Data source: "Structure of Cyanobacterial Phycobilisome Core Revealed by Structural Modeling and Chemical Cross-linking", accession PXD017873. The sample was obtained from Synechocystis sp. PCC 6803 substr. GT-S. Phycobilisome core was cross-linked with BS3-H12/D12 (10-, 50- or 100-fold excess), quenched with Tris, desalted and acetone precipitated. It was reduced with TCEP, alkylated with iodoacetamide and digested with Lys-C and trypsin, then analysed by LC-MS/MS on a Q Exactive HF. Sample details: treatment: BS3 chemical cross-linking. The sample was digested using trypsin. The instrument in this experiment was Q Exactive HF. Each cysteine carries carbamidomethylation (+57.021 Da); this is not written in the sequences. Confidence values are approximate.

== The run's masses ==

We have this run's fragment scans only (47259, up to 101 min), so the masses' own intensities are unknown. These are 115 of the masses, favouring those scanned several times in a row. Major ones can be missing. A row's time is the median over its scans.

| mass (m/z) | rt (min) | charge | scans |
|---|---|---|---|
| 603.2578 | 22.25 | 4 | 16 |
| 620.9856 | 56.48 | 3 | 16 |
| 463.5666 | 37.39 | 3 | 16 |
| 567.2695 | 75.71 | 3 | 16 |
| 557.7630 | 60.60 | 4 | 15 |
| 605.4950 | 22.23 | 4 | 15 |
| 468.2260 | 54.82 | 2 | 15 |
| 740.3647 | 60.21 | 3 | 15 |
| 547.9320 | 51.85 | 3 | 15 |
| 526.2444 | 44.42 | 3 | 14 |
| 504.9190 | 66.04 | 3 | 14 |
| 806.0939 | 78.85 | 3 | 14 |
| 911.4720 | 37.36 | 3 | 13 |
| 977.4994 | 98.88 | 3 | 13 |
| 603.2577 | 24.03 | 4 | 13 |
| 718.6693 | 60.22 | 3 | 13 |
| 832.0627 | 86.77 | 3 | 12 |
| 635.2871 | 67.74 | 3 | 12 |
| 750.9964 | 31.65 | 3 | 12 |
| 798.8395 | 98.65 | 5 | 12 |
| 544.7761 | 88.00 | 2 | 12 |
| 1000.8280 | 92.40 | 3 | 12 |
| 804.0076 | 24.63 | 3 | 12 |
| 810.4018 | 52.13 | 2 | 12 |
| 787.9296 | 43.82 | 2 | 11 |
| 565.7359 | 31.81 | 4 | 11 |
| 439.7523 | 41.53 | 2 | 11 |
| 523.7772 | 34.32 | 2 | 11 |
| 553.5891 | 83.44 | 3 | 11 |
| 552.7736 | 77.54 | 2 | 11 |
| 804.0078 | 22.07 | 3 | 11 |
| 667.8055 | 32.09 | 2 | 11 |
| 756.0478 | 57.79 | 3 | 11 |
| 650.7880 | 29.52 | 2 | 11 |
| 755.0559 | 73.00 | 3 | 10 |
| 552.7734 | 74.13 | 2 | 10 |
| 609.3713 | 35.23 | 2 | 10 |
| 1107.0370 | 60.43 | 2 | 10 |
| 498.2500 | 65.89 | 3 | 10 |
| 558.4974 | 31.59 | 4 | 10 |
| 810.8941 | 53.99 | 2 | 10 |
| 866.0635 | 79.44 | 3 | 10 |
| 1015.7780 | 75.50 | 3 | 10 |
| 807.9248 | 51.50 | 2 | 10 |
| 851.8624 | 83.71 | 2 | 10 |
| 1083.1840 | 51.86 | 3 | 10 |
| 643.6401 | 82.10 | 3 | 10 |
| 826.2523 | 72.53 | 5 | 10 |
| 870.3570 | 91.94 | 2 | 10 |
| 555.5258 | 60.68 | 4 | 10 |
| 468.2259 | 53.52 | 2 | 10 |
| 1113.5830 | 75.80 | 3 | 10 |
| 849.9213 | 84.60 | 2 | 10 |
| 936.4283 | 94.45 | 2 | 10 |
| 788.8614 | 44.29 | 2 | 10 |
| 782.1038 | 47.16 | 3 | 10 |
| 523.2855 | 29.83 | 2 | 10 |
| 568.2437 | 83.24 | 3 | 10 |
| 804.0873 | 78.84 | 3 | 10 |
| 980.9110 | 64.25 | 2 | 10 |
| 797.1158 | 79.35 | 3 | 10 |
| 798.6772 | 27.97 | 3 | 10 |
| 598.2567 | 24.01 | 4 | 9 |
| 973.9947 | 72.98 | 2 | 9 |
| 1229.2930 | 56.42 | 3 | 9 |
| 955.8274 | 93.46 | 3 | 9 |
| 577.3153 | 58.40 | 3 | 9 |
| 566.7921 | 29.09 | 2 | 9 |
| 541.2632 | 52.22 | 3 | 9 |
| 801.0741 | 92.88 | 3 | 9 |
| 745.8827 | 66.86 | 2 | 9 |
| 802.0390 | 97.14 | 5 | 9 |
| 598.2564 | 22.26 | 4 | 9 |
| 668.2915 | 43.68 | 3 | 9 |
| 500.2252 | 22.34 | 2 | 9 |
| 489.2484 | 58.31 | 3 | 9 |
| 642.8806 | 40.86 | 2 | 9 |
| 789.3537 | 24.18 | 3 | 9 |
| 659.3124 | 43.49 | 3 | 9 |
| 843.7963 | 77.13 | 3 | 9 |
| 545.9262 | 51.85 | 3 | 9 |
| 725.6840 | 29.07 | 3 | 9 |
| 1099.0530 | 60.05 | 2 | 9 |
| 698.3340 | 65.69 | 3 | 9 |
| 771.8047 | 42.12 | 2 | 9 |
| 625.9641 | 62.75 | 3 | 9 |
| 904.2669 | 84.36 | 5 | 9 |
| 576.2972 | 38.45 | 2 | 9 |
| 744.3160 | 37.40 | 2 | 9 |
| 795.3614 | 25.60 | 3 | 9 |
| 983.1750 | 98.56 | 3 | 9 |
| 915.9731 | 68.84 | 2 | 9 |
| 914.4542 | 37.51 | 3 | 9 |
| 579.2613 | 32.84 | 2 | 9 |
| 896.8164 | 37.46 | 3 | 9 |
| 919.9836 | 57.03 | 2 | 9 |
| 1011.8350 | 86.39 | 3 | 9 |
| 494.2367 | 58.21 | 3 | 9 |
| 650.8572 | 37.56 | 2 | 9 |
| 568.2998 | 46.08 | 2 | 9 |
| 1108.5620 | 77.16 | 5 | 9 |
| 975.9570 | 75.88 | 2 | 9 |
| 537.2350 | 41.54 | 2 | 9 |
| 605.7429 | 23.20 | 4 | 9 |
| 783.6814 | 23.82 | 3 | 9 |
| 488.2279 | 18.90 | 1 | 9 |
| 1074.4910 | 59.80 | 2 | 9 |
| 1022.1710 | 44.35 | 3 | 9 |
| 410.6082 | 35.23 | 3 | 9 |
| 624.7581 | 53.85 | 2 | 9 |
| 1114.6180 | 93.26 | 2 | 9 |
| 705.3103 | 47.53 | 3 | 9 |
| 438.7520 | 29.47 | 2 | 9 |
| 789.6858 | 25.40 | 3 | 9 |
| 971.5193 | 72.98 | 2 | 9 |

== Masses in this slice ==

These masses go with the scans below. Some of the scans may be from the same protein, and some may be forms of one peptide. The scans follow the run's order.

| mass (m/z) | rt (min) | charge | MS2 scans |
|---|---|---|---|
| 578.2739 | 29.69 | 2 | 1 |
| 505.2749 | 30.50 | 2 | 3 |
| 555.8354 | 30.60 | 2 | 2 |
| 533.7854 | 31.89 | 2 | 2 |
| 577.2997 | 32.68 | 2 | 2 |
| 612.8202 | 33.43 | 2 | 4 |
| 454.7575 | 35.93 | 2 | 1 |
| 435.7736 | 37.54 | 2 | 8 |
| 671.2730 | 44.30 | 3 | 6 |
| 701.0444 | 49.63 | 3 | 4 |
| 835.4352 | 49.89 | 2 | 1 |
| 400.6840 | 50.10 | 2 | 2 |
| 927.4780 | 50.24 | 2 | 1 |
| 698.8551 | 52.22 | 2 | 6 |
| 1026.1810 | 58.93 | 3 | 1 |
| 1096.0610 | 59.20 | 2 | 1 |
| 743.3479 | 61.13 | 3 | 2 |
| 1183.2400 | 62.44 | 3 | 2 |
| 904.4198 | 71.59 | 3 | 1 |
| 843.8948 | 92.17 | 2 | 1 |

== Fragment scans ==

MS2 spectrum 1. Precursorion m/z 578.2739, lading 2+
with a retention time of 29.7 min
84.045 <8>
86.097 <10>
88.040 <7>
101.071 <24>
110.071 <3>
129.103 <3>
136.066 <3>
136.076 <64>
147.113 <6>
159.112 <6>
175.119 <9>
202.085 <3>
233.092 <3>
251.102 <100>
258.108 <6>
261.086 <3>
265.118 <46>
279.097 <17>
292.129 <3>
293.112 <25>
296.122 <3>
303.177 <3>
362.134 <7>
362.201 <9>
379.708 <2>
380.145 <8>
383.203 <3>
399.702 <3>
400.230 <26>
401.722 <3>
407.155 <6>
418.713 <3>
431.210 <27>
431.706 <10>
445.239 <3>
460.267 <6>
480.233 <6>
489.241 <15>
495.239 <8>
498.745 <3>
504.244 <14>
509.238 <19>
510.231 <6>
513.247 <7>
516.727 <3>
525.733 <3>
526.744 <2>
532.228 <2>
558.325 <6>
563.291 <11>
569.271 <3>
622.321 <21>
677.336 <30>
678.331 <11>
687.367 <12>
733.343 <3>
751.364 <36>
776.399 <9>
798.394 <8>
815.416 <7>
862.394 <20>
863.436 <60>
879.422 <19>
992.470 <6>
Rank 1: YESVNYPQR (prob. 99%)
From: Arabinofuranosidase (abfB, Q55841)
Annotated peaks: 84.045 imm. E-H2O, 101.071 imm. Q, 136.076 imm. Y, 175.119 y1, 265.118 a2, 293.112 b2, 303.177 y2, 362.134 b3-H2O, 380.145 b3, 383.203 y3-NH3, 400.230 y3, 563.291 y4, 569.271 prec-H2O²⁺, 677.336 y5, 776.399 y6, 863.436 y7, 992.470 y8
Likely also present: DYQELM[Oxidation]NTK, charge 2, m/z 579.26; its peaks: 147.113 y1, 279.097 b2, 362.201 y3, 407.155 b3, 509.238 y4, 622.321 y5, 751.364 y6, 879.422 y7

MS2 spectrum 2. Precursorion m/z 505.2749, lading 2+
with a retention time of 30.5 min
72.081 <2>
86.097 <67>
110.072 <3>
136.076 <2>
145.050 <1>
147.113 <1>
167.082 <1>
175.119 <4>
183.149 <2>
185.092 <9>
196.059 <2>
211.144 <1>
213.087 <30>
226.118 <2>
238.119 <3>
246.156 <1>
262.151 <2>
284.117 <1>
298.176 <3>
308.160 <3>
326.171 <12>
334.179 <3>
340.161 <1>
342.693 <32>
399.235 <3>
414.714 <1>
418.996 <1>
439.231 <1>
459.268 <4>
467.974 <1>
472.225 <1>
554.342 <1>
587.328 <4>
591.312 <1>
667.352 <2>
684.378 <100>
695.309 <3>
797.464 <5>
Rank 1: DPIPQNVAR (prob. 99%)
From: Sll1873 protein (sll1873, P74135)
Annotated peaks: 72.081 imm. V, 86.097 imm. L/I, 175.119 y1, 183.149 internal PI-CO, 185.092 a2, 211.144 internal PI, 213.087 b2, 226.118 internal PQ, 246.156 y2, 298.176 a3, 308.160 b3-H2O, 326.171 b3, 334.179 y6-NH3²⁺, 340.161 internal PQN, 342.693 y6²⁺, 399.235 y7²⁺, 439.231 internal PQNV, 459.268 y4, 587.328 y5, 667.352 y6-NH3, 684.378 y6, 797.464 y7

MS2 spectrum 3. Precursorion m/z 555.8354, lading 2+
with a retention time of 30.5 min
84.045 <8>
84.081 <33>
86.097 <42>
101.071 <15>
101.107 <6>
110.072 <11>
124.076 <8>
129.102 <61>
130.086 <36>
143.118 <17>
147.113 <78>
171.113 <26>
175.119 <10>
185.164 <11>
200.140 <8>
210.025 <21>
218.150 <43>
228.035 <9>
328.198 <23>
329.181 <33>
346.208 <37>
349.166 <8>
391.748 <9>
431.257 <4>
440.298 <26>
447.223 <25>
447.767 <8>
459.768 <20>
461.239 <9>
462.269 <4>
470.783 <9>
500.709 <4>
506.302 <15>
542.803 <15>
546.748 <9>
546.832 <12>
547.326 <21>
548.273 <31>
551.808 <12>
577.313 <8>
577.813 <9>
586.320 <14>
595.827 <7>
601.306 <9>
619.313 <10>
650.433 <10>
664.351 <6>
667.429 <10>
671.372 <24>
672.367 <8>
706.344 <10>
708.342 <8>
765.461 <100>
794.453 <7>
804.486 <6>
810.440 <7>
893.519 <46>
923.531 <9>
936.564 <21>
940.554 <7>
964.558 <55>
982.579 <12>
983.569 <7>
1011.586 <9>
Rank 1: VAIRPLDQAK (prob. 99%)
From: Chromophore lyase CpcT/CpeT (cpcT, P74371)
Annotated peaks: 84.045 imm. Q-NH3, 84.081 imm. K-NH3, 86.097 imm. L/I, 101.071 imm. Q, 101.107 imm. K, 129.102 y1-H2O, 130.086 y1-NH3, 143.118 a2, 147.113 y1, 171.113 b2, 200.140 y2-H2O, 218.150 y2, 328.198 y3-H2O, 329.181 y3-NH3, 346.208 y3, 440.298 b4, 461.239 y4, 462.269 y8-NH3²⁺, 470.783 y8²⁺, 506.302 y9²⁺, 546.832 prec-H2O²⁺, 547.326 prec-NH3²⁺, 650.433 b6, 671.372 y6, 765.461 b7, 810.440 y7-NH3, 893.519 b8, 923.531 y8-NH3, 936.564 a9, 940.554 y8, 964.558 b9, 1011.586 y9

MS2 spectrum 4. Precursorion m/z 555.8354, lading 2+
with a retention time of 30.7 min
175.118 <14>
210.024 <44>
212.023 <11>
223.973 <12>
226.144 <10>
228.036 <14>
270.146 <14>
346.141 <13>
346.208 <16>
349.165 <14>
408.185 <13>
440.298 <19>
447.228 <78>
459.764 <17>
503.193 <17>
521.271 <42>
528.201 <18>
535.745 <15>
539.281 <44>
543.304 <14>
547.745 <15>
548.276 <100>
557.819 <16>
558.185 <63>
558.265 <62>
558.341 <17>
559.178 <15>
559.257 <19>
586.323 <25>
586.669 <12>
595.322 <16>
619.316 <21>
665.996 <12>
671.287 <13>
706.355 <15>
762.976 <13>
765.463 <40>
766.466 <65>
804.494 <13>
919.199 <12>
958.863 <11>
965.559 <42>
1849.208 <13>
The same precursor as scan 3 and at about the same time. The peaks in common include scan 3's b4, b7 and y3.
Rank 1: VAIRPLDQAK (prob. 60%)
From: Chromophore lyase CpcT/CpeT (cpcT, P74371), if the peptide is right
Annotated peaks: 346.208 y3, 440.298 b4, 765.463 b7

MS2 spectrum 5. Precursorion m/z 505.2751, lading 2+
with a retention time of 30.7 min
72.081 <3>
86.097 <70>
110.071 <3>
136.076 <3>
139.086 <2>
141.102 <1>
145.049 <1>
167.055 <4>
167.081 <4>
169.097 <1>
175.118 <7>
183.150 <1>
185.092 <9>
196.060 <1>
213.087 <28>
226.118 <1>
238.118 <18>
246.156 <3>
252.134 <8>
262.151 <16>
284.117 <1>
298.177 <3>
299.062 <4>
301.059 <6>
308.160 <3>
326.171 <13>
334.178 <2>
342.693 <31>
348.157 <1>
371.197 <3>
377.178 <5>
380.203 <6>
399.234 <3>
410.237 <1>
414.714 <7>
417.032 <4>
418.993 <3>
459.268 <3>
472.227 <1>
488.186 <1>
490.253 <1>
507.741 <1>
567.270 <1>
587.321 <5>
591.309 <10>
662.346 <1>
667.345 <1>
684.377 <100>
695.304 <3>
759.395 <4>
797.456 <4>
Same precursor as scan 2 and at about the same time. The peaks in common include that scan's y1, y2, y4, y5, y6, y6²⁺, y7 and y7²⁺.
Rank 1: DPIPQNVAR (prob. 99%)
From: Sll1873 protein (sll1873, P74135)
Annotated peaks: 72.081 imm. V, 86.097 imm. L/I, 175.118 y1, 185.092 a2, 213.087 b2, 226.118 internal PQ, 246.156 y2, 298.177 a3, 308.160 b3-H2O, 326.171 b3, 334.178 y6-NH3²⁺, 342.693 y6²⁺, 399.234 y7²⁺, 459.268 y4, 587.321 y5, 667.345 y6-NH3, 684.377 y6, 797.456 y7

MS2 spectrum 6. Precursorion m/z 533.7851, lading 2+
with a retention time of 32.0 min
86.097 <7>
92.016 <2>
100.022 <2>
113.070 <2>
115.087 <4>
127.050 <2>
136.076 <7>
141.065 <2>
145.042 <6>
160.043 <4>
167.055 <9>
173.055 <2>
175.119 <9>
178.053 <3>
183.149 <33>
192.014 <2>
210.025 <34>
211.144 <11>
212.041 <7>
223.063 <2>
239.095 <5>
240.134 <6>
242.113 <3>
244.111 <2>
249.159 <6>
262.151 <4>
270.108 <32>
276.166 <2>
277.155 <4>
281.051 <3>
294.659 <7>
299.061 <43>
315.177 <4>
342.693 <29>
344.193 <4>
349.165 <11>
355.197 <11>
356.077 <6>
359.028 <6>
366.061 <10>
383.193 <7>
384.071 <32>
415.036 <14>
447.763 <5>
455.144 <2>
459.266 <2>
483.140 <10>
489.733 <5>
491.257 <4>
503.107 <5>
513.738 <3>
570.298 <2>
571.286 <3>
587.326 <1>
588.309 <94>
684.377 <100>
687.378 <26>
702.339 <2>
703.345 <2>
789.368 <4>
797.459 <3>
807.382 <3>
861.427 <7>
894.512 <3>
Relative to scan 5, this peptide measures about 57.02 Da heavier. The peaks in common include scan 5's y1, y4, y5, y6, y6²⁺ and y7. Shifted by that mass: scan 5's b2 to 270.108 (b3 here), b3 to 383.193 (b4 here).
Rank 1: GDPIPQNVAR (prob. 99%)
From: Sll1873 protein (sll1873, P74135)
Annotated peaks: 86.097 imm. L/I, 173.055 b2, 175.119 y1, 242.113 a3, 270.108 b3, 342.693 y6²⁺, 355.197 a4, 383.193 b4, 447.763 y8²⁺, 459.266 y4, 570.298 y5-NH3, 587.326 y5, 684.377 y6, 797.459 y7, 894.512 y8

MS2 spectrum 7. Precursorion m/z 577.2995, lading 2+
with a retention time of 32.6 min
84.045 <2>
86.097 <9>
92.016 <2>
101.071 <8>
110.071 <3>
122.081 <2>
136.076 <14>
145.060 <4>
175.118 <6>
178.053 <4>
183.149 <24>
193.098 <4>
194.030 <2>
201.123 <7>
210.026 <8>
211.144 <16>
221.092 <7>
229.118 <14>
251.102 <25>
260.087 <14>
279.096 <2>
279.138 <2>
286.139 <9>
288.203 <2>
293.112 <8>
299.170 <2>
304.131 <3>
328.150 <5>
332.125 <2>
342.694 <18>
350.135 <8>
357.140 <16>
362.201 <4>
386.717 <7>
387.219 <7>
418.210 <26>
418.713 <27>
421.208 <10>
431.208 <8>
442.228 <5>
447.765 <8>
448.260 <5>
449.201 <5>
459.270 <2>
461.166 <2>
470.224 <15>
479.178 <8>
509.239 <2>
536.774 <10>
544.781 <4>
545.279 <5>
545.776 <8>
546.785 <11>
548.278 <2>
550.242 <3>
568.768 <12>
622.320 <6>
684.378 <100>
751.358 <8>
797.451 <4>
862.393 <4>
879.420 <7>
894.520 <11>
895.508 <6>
Relative to scan 6, this peptide measures about 87.03 Da heavier. Recurring here: scan 6's y1, y4, y6, y6²⁺, y7, y8 and y8²⁺. Shifted by that mass: that scan's b2 to 260.087 (b3 here), b3 to 357.140 (b4 here), b4 to 470.224 (b5 here).
Rank 1: SGDPIPQNVAR (prob. 98%)
From: Sll1873 protein (sll1873, P74135)
Annotated peaks: 84.045 imm. Q-NH3, 86.097 imm. L/I, 101.071 imm. Q, 145.060 b2, 175.118 y1, 260.087 b3, 342.694 y6²⁺, 357.140 b4, 442.228 a5, 447.765 y8²⁺, 459.270 y4, 470.224 b5, 684.378 y6, 797.451 y7, 894.520 y8

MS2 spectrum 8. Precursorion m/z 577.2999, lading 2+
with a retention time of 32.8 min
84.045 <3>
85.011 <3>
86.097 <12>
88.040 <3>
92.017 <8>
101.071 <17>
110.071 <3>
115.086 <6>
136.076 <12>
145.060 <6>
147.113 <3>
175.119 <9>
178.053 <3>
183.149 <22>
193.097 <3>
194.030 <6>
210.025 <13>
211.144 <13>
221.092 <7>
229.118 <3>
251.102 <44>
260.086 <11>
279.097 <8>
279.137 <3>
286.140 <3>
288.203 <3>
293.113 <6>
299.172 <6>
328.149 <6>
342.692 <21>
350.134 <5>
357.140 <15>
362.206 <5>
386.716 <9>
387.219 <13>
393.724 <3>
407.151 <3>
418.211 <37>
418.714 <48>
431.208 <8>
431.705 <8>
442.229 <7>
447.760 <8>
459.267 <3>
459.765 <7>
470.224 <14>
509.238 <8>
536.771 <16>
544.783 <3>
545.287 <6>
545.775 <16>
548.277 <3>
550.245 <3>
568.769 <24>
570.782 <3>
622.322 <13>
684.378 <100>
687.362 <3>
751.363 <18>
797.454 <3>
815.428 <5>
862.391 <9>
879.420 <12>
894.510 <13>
Same precursor as scan 7 and at about the same time. Recurring here: scan 7's b5, y1, y4, y6, y6²⁺, y7, y8 and y8²⁺.
Rank 1: SGDPIPQNVAR (prob. 99%)
From: Sll1873 protein (sll1873, P74135)
Annotated peaks: 84.045 imm. Q-NH3, 86.097 imm. L/I, 88.040 imm. D, 101.071 imm. Q, 145.060 b2, 175.119 y1, 260.086 b3, 342.692 y6²⁺, 357.140 b4, 442.229 a5, 447.760 y8²⁺, 459.267 y4, 470.224 b5, 684.378 y6, 797.454 y7, 894.510 y8

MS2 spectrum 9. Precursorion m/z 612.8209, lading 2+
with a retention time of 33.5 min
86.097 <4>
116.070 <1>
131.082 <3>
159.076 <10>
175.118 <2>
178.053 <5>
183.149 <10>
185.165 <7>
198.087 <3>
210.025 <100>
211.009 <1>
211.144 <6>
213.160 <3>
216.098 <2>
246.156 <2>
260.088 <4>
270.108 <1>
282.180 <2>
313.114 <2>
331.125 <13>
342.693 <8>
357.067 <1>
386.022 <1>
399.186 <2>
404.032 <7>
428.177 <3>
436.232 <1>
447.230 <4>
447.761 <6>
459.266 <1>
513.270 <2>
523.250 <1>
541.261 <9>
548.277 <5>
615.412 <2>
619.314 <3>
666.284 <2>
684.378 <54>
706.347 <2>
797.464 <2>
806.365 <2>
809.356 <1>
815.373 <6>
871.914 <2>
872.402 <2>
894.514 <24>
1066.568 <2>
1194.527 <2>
Against scan 8, this peptide measures about 71.04 Da heavier. Shared peaks include that scan's y1, y4, y6, y6²⁺, y7, y8 and y8²⁺. Shifted by that mass: that scan's b2 to 216.098 (b3 here), b3 to 331.125 (b4 here), b4 to 428.177 (b5 here), b5 to 541.261 (b6 here).
Rank 1: ASGDPIPQNVAR (prob. 99%)
From: Sll1873 protein (sll1873, P74135)
Annotated peaks: 86.097 imm. L/I, 131.082 a2, 159.076 b2, 175.118 y1, 183.149 internal PI-CO, 198.087 b3-H2O, 211.144 internal PI, 216.098 b3, 246.156 y2, 260.088 internal SGD, 270.108 internal GDP, 313.114 b4-H2O, 331.125 b4, 342.693 y6²⁺, 428.177 b5, 447.761 y8²⁺, 459.266 y4, 523.250 b6-H2O, 541.261 b6, 684.378 y6, 797.464 y7, 894.514 y8, 1066.568 y10

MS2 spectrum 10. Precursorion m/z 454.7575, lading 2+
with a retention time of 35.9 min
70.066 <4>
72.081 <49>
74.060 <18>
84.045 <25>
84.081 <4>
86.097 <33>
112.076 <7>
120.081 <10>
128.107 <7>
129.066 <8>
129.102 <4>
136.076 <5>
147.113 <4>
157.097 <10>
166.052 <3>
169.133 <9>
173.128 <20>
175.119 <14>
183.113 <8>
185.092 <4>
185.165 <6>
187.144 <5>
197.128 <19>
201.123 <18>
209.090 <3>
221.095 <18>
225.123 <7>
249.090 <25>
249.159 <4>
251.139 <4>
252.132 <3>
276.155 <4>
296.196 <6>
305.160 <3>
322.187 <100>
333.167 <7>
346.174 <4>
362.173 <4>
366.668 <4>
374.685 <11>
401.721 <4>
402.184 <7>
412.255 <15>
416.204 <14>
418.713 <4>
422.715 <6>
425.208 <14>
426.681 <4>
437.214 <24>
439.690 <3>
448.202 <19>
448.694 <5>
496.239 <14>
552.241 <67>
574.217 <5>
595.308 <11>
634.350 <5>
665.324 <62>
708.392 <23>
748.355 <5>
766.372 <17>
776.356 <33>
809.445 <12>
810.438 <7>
Rank 1: VTLVGYEK (prob. 99%)
From: Carboxysome shell protein CcmK1 (ccmK1, P72760) (or a close relative)
Annotated peaks: 72.081 imm. V, 74.060 imm. T, 84.045 imm. E-H2O, 84.081 imm. K-NH3, 86.097 imm. L/I, 129.102 y1-H2O, 136.076 imm. Y, 147.113 y1, 173.128 a2, 183.113 b2-H2O, 201.123 b2, 276.155 y2, 296.196 b3-H2O, 496.239 y4, 595.308 y5, 708.392 y6, 809.445 y7

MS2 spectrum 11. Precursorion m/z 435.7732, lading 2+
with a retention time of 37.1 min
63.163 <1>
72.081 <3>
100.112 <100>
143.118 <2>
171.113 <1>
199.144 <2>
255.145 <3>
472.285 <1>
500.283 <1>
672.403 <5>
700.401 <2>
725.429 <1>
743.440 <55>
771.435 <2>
Rank 1: ISVVSRIP (prob. 60%)
From: Malic enzyme (me, P72661), if the peptide is right
Annotated peaks: 72.081 imm. V, 472.285 y4

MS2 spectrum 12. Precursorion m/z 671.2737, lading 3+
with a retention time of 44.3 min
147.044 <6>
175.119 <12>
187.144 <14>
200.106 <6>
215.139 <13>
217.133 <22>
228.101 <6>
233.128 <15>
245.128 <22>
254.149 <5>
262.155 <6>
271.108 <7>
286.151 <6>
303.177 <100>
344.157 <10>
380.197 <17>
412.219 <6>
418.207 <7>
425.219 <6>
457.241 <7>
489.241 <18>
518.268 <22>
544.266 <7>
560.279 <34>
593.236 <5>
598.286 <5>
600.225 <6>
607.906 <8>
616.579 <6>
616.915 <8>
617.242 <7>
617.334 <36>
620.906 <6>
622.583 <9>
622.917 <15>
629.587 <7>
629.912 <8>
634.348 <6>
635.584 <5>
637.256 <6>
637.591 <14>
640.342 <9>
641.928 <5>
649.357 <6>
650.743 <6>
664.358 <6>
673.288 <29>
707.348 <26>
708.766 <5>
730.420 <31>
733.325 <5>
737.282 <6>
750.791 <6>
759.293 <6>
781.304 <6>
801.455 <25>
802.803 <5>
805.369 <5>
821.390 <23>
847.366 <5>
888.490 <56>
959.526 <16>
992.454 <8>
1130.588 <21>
Rank 1: unknown

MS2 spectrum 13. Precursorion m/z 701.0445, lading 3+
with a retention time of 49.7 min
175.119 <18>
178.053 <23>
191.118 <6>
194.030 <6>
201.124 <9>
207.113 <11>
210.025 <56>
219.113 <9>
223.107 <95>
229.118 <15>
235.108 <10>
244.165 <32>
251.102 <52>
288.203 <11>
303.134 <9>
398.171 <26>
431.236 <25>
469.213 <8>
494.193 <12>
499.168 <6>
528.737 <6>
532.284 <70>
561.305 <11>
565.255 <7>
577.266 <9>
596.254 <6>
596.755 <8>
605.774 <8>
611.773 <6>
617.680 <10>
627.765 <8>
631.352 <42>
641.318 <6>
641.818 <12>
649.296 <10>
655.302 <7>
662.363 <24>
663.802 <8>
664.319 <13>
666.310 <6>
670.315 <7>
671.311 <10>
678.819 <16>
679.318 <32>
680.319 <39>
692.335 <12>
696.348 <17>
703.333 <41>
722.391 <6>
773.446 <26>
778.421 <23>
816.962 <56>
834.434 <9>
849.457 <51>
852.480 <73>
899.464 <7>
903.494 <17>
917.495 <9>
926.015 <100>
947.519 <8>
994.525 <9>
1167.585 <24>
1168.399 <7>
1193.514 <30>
Rank 1: not identified

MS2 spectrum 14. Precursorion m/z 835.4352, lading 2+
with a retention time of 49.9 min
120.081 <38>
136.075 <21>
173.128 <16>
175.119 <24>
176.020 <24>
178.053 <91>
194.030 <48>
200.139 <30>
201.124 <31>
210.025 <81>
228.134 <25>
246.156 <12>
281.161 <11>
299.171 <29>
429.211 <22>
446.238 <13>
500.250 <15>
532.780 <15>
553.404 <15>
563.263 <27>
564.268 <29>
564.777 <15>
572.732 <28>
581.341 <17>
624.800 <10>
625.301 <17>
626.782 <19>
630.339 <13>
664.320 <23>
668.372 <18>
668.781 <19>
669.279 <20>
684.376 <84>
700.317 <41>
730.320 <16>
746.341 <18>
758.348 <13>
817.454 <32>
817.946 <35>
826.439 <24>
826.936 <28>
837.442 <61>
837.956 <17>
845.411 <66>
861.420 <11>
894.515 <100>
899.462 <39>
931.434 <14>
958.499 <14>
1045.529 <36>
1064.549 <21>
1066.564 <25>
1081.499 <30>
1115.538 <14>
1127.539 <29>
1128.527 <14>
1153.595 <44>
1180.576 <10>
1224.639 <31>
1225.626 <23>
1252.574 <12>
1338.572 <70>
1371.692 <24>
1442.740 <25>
Relative to scan 9, this peptide measures about 445.23 Da heavier. The peaks in common include that scan's y1, y2, y6, y8 and y10.
Rank 1: QVAFASGDPIPQNVAR (prob. 99%)
From: Sll1873 protein (sll1873, P74135)
Annotated peaks: 120.081 imm. F, 175.119 y1, 200.139 a2, 228.134 b2, 246.156 y2, 281.161 b3-H2O, 299.171 b3, 429.211 b4-NH3, 446.238 b4, 500.250 b5-NH3, 684.376 y6, 758.348 b8-H2O, 826.439 prec-H2O²⁺, 826.936 prec-H2O²⁺ isotope, 894.515 y8, 1066.564 y10, 1153.595 y11, 1224.639 y12, 1371.692 y13, 1442.740 y14

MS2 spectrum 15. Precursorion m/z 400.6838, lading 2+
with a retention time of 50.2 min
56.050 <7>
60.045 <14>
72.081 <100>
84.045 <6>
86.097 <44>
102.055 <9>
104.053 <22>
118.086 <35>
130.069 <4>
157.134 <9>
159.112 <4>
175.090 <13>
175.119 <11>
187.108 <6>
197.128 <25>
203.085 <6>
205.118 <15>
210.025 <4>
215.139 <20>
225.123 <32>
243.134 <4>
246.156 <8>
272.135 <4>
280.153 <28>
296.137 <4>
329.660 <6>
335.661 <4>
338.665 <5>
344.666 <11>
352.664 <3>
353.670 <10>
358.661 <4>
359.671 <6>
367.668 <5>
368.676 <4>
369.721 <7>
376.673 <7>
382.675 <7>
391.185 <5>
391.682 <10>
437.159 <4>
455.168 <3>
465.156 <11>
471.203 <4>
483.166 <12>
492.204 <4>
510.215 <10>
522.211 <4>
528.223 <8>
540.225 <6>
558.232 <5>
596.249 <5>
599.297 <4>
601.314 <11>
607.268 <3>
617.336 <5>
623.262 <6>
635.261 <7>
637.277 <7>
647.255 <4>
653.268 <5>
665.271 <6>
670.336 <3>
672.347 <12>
Rank 1: unknown

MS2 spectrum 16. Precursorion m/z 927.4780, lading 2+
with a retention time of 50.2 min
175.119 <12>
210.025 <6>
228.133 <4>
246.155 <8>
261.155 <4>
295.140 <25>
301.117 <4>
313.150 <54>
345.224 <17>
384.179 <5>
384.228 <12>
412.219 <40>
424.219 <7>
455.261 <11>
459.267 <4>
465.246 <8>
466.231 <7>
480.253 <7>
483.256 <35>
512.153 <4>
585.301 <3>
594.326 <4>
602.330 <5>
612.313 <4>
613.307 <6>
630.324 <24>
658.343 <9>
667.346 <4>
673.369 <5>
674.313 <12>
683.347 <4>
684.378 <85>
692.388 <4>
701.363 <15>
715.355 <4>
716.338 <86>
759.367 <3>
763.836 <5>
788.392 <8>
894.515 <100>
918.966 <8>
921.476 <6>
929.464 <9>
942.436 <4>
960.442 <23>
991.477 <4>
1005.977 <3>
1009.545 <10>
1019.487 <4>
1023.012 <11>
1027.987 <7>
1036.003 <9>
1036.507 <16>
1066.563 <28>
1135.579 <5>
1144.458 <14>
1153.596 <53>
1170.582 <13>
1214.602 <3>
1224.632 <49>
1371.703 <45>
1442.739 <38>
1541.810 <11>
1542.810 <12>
Against scan 14, this peptide measures about 184.09 Da heavier. Shared peaks include that scan's y2, y6, y8, y10, y11, y12, y13 and y14. Shifted by that mass: that scan's b2 to 412.219 (b4 here), b3 to 483.256 (b5 here), b4 to 630.324 (b6 here).
Rank 1: PSQVAFASGDPIPQNVAR (prob. 99%)
From: Sll1873 protein (sll1873, P74135)
Annotated peaks: 175.119 y1, 228.133 internal QV, 246.155 y2, 295.140 b3-H2O, 313.150 b3, 345.224 y3, 412.219 b4, 455.261 a5, 459.267 y4, 465.246 b5-H2O, 466.231 b5-NH3, 483.256 b5, 602.330 a6, 612.313 b6-H2O, 630.324 b6, 667.346 y6-NH3, 673.369 a7, 683.347 b7-H2O, 684.378 y6, 701.363 b7, 788.392 b8, 894.515 y8, 918.966 prec-NH3²⁺, 942.436 b10-H2O, 960.442 b10, 1009.545 y9, 1066.563 y10, 1135.579 y11-H2O, 1153.596 y11, 1170.582 b12, 1224.632 y12, 1371.703 y13, 1442.739 y14, 1541.810 y15, 1542.810 y15 isotope

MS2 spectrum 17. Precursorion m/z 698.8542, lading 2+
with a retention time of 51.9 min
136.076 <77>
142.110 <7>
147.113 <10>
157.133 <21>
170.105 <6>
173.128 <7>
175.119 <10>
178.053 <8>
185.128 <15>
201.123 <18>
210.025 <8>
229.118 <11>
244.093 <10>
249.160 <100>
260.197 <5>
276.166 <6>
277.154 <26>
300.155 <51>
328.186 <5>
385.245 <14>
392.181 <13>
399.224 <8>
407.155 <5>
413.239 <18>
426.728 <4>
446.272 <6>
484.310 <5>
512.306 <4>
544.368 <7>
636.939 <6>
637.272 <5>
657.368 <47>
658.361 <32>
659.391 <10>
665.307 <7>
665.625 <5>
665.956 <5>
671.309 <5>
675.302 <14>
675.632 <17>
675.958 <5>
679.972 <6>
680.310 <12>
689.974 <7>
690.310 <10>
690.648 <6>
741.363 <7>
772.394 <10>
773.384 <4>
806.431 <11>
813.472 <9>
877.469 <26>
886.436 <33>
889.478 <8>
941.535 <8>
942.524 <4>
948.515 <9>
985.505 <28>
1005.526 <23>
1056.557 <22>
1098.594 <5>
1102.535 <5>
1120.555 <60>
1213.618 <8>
Rank 1: unknown

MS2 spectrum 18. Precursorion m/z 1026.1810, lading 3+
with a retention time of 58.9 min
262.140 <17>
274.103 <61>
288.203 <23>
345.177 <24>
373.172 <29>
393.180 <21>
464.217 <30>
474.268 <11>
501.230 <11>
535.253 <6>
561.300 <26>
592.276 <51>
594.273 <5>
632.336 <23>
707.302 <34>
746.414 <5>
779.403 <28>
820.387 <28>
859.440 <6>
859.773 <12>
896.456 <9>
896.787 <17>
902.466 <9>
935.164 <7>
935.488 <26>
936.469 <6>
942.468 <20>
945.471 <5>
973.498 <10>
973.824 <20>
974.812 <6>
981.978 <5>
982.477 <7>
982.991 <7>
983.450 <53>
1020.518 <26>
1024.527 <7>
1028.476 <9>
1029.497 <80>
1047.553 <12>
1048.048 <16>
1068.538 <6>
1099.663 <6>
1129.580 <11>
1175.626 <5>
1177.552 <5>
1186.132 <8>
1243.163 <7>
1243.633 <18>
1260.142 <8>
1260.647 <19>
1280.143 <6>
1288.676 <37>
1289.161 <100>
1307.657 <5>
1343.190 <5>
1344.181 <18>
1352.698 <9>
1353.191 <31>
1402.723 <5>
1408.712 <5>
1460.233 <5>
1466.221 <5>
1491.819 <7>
Rank 1: unknown

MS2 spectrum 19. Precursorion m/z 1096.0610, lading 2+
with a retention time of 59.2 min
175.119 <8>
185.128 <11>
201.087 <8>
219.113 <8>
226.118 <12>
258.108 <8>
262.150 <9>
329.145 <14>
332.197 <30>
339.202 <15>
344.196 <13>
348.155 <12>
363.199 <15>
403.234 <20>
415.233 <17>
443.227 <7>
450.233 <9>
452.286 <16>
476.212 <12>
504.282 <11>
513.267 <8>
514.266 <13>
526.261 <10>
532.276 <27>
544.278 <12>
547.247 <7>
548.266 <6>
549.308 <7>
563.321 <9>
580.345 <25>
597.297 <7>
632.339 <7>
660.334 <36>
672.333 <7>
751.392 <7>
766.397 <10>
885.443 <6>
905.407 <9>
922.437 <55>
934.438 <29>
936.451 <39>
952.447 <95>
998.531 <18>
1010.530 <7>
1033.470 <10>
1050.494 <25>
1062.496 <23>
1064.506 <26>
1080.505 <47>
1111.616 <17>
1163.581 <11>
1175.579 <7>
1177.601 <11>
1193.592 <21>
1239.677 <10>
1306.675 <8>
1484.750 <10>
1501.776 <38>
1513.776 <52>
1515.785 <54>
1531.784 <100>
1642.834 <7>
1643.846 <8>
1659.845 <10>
Rank 1: DGRRVWVAWSNQAIFNDR at M+1 (prob. 20%) / QAEALLEEEIAAFDLWWR at M+1 (prob. 15%)
The evidence is split between these peptides.
Annotated peaks, taking the likeliest candidate: 175.119 y1, 885.443 b15-NH3²⁺, 1064.506 y9

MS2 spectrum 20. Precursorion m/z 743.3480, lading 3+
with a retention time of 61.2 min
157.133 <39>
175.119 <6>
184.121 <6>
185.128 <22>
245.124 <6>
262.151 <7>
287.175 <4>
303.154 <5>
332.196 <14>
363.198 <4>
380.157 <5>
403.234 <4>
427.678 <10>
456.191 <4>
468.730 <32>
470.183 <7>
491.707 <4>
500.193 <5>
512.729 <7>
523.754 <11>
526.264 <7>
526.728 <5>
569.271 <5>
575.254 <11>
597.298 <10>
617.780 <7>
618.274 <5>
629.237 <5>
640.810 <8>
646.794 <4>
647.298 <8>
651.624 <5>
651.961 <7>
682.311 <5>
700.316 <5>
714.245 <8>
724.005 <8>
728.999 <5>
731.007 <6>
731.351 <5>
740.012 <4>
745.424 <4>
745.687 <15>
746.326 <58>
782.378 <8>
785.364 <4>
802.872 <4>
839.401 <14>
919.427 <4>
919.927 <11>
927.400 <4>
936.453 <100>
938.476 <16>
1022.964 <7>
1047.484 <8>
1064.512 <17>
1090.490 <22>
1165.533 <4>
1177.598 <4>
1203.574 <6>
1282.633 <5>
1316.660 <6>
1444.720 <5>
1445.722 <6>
Rank 1: not identified

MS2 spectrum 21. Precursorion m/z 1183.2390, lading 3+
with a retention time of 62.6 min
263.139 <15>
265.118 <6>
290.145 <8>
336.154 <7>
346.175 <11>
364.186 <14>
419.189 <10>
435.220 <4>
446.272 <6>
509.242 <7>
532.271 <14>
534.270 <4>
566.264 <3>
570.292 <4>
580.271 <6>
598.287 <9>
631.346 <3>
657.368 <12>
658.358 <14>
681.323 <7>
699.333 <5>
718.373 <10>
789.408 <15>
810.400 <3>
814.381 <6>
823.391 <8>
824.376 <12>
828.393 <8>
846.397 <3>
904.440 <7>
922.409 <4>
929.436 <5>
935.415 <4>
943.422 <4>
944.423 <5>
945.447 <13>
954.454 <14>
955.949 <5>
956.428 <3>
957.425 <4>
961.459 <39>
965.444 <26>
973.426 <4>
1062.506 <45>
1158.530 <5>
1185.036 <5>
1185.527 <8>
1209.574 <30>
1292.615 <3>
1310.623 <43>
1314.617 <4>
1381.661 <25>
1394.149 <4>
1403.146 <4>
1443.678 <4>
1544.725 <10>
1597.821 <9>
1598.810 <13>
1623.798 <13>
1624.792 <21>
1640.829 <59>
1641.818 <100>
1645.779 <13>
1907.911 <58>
Rank 1: no reliable match

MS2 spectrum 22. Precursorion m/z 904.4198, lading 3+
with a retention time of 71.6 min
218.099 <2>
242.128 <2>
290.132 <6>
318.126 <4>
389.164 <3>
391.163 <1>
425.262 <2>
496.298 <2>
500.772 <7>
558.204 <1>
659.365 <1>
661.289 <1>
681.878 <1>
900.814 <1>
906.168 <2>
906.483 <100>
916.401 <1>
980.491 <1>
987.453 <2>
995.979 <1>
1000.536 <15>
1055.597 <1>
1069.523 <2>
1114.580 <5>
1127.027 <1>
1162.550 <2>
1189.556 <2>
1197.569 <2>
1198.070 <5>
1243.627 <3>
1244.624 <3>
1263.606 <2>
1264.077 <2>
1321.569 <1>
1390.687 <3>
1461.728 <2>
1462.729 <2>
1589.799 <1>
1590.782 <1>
Rank 1: WMAADFSNQAQAFENPPFYAHIR (prob. 99%)
From: Chromophore lyase CpcT/CpeT (cpcT, P74371)
Annotated peaks: 290.132 a2, 318.126 b2, 389.164 b3, 391.163 internal FEN, 425.262 y3, 496.298 y4, 500.772 y8²⁺, 659.365 y5, 1000.536 y8, 1114.580 y9, 1197.569 y21²⁺, 1198.070 y21²⁺ isotope, 1243.627 y10, 1244.624 y10 isotope, 1321.569 b12, 1390.687 y11, 1461.728 y12, 1462.729 y12 isotope, 1589.799 y13

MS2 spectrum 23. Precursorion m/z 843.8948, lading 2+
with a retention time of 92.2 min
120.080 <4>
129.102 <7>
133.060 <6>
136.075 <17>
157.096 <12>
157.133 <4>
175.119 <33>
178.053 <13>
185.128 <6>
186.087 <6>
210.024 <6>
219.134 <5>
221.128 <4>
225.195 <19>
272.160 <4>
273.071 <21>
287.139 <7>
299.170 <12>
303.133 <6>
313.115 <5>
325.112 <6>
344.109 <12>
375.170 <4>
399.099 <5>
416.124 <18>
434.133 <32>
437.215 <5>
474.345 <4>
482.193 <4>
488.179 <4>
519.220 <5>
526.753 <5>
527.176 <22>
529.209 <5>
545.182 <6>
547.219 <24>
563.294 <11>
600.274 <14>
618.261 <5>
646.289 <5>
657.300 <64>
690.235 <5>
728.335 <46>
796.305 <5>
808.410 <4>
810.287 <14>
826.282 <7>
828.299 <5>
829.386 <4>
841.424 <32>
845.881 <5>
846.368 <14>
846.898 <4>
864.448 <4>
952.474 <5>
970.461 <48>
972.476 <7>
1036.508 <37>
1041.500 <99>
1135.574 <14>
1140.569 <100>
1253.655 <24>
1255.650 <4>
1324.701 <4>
Rank 1: unknown

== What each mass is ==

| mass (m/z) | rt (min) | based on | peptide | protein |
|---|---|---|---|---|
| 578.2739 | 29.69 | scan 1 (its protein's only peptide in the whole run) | YESVNYPQR | abfB (rests on one peptide) |
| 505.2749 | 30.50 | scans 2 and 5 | DPIPQNVAR | Sll1873 protein (P74135) |
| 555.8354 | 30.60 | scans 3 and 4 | VAIRPLDQAK | cpcT |
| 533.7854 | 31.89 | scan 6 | GDPIPQNVAR | Sll1873 protein (P74135) |
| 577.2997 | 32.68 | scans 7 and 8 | SGDPIPQNVAR | Sll1873 protein (P74135) |
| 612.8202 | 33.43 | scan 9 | ASGDPIPQNVAR | Sll1873 protein (P74135) |
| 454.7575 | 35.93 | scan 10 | VTLVGYEK | ccmK1 (or a close relative) |
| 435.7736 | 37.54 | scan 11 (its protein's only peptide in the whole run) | ISVVSRIP (uncertain) | Malic enzyme (P72661), if the peptide is right (rests on one peptide) |
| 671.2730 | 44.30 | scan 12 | unknown | - |
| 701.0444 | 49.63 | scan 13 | unknown | - |
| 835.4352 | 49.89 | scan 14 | QVAFASGDPIPQNVAR | Sll1873 protein (P74135) |
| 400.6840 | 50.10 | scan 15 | unknown | - |
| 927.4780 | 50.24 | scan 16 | PSQVAFASGDPIPQNVAR | Sll1873 protein (P74135) |
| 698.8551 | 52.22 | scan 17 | unknown | - |
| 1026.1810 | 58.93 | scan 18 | unknown | - |
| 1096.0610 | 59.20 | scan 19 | DGRRVWVAWSNQAIFNDR at M+1 (only a guess) | - |
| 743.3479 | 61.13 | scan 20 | unknown | - |
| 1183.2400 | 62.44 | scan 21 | unknown | - |
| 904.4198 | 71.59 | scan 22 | WMAADFSNQAQAFENPPFYAHIR | cpcT |
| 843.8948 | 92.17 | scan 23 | unknown | - |

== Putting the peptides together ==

- Scans 2, 5, 6, 7, 8, 9, 14 and 16: 6 peptides of Sll1873 protein (sll1873, P74135). These scans cover residues 83-100 of its 121 residues.
- Scans 3 and 22: 2 peptides of Chromophore lyase CpcT/CpeT (cpcT, P74371). These scans cover residues 13-45 of its 196 residues. Scan 4 may belong here too.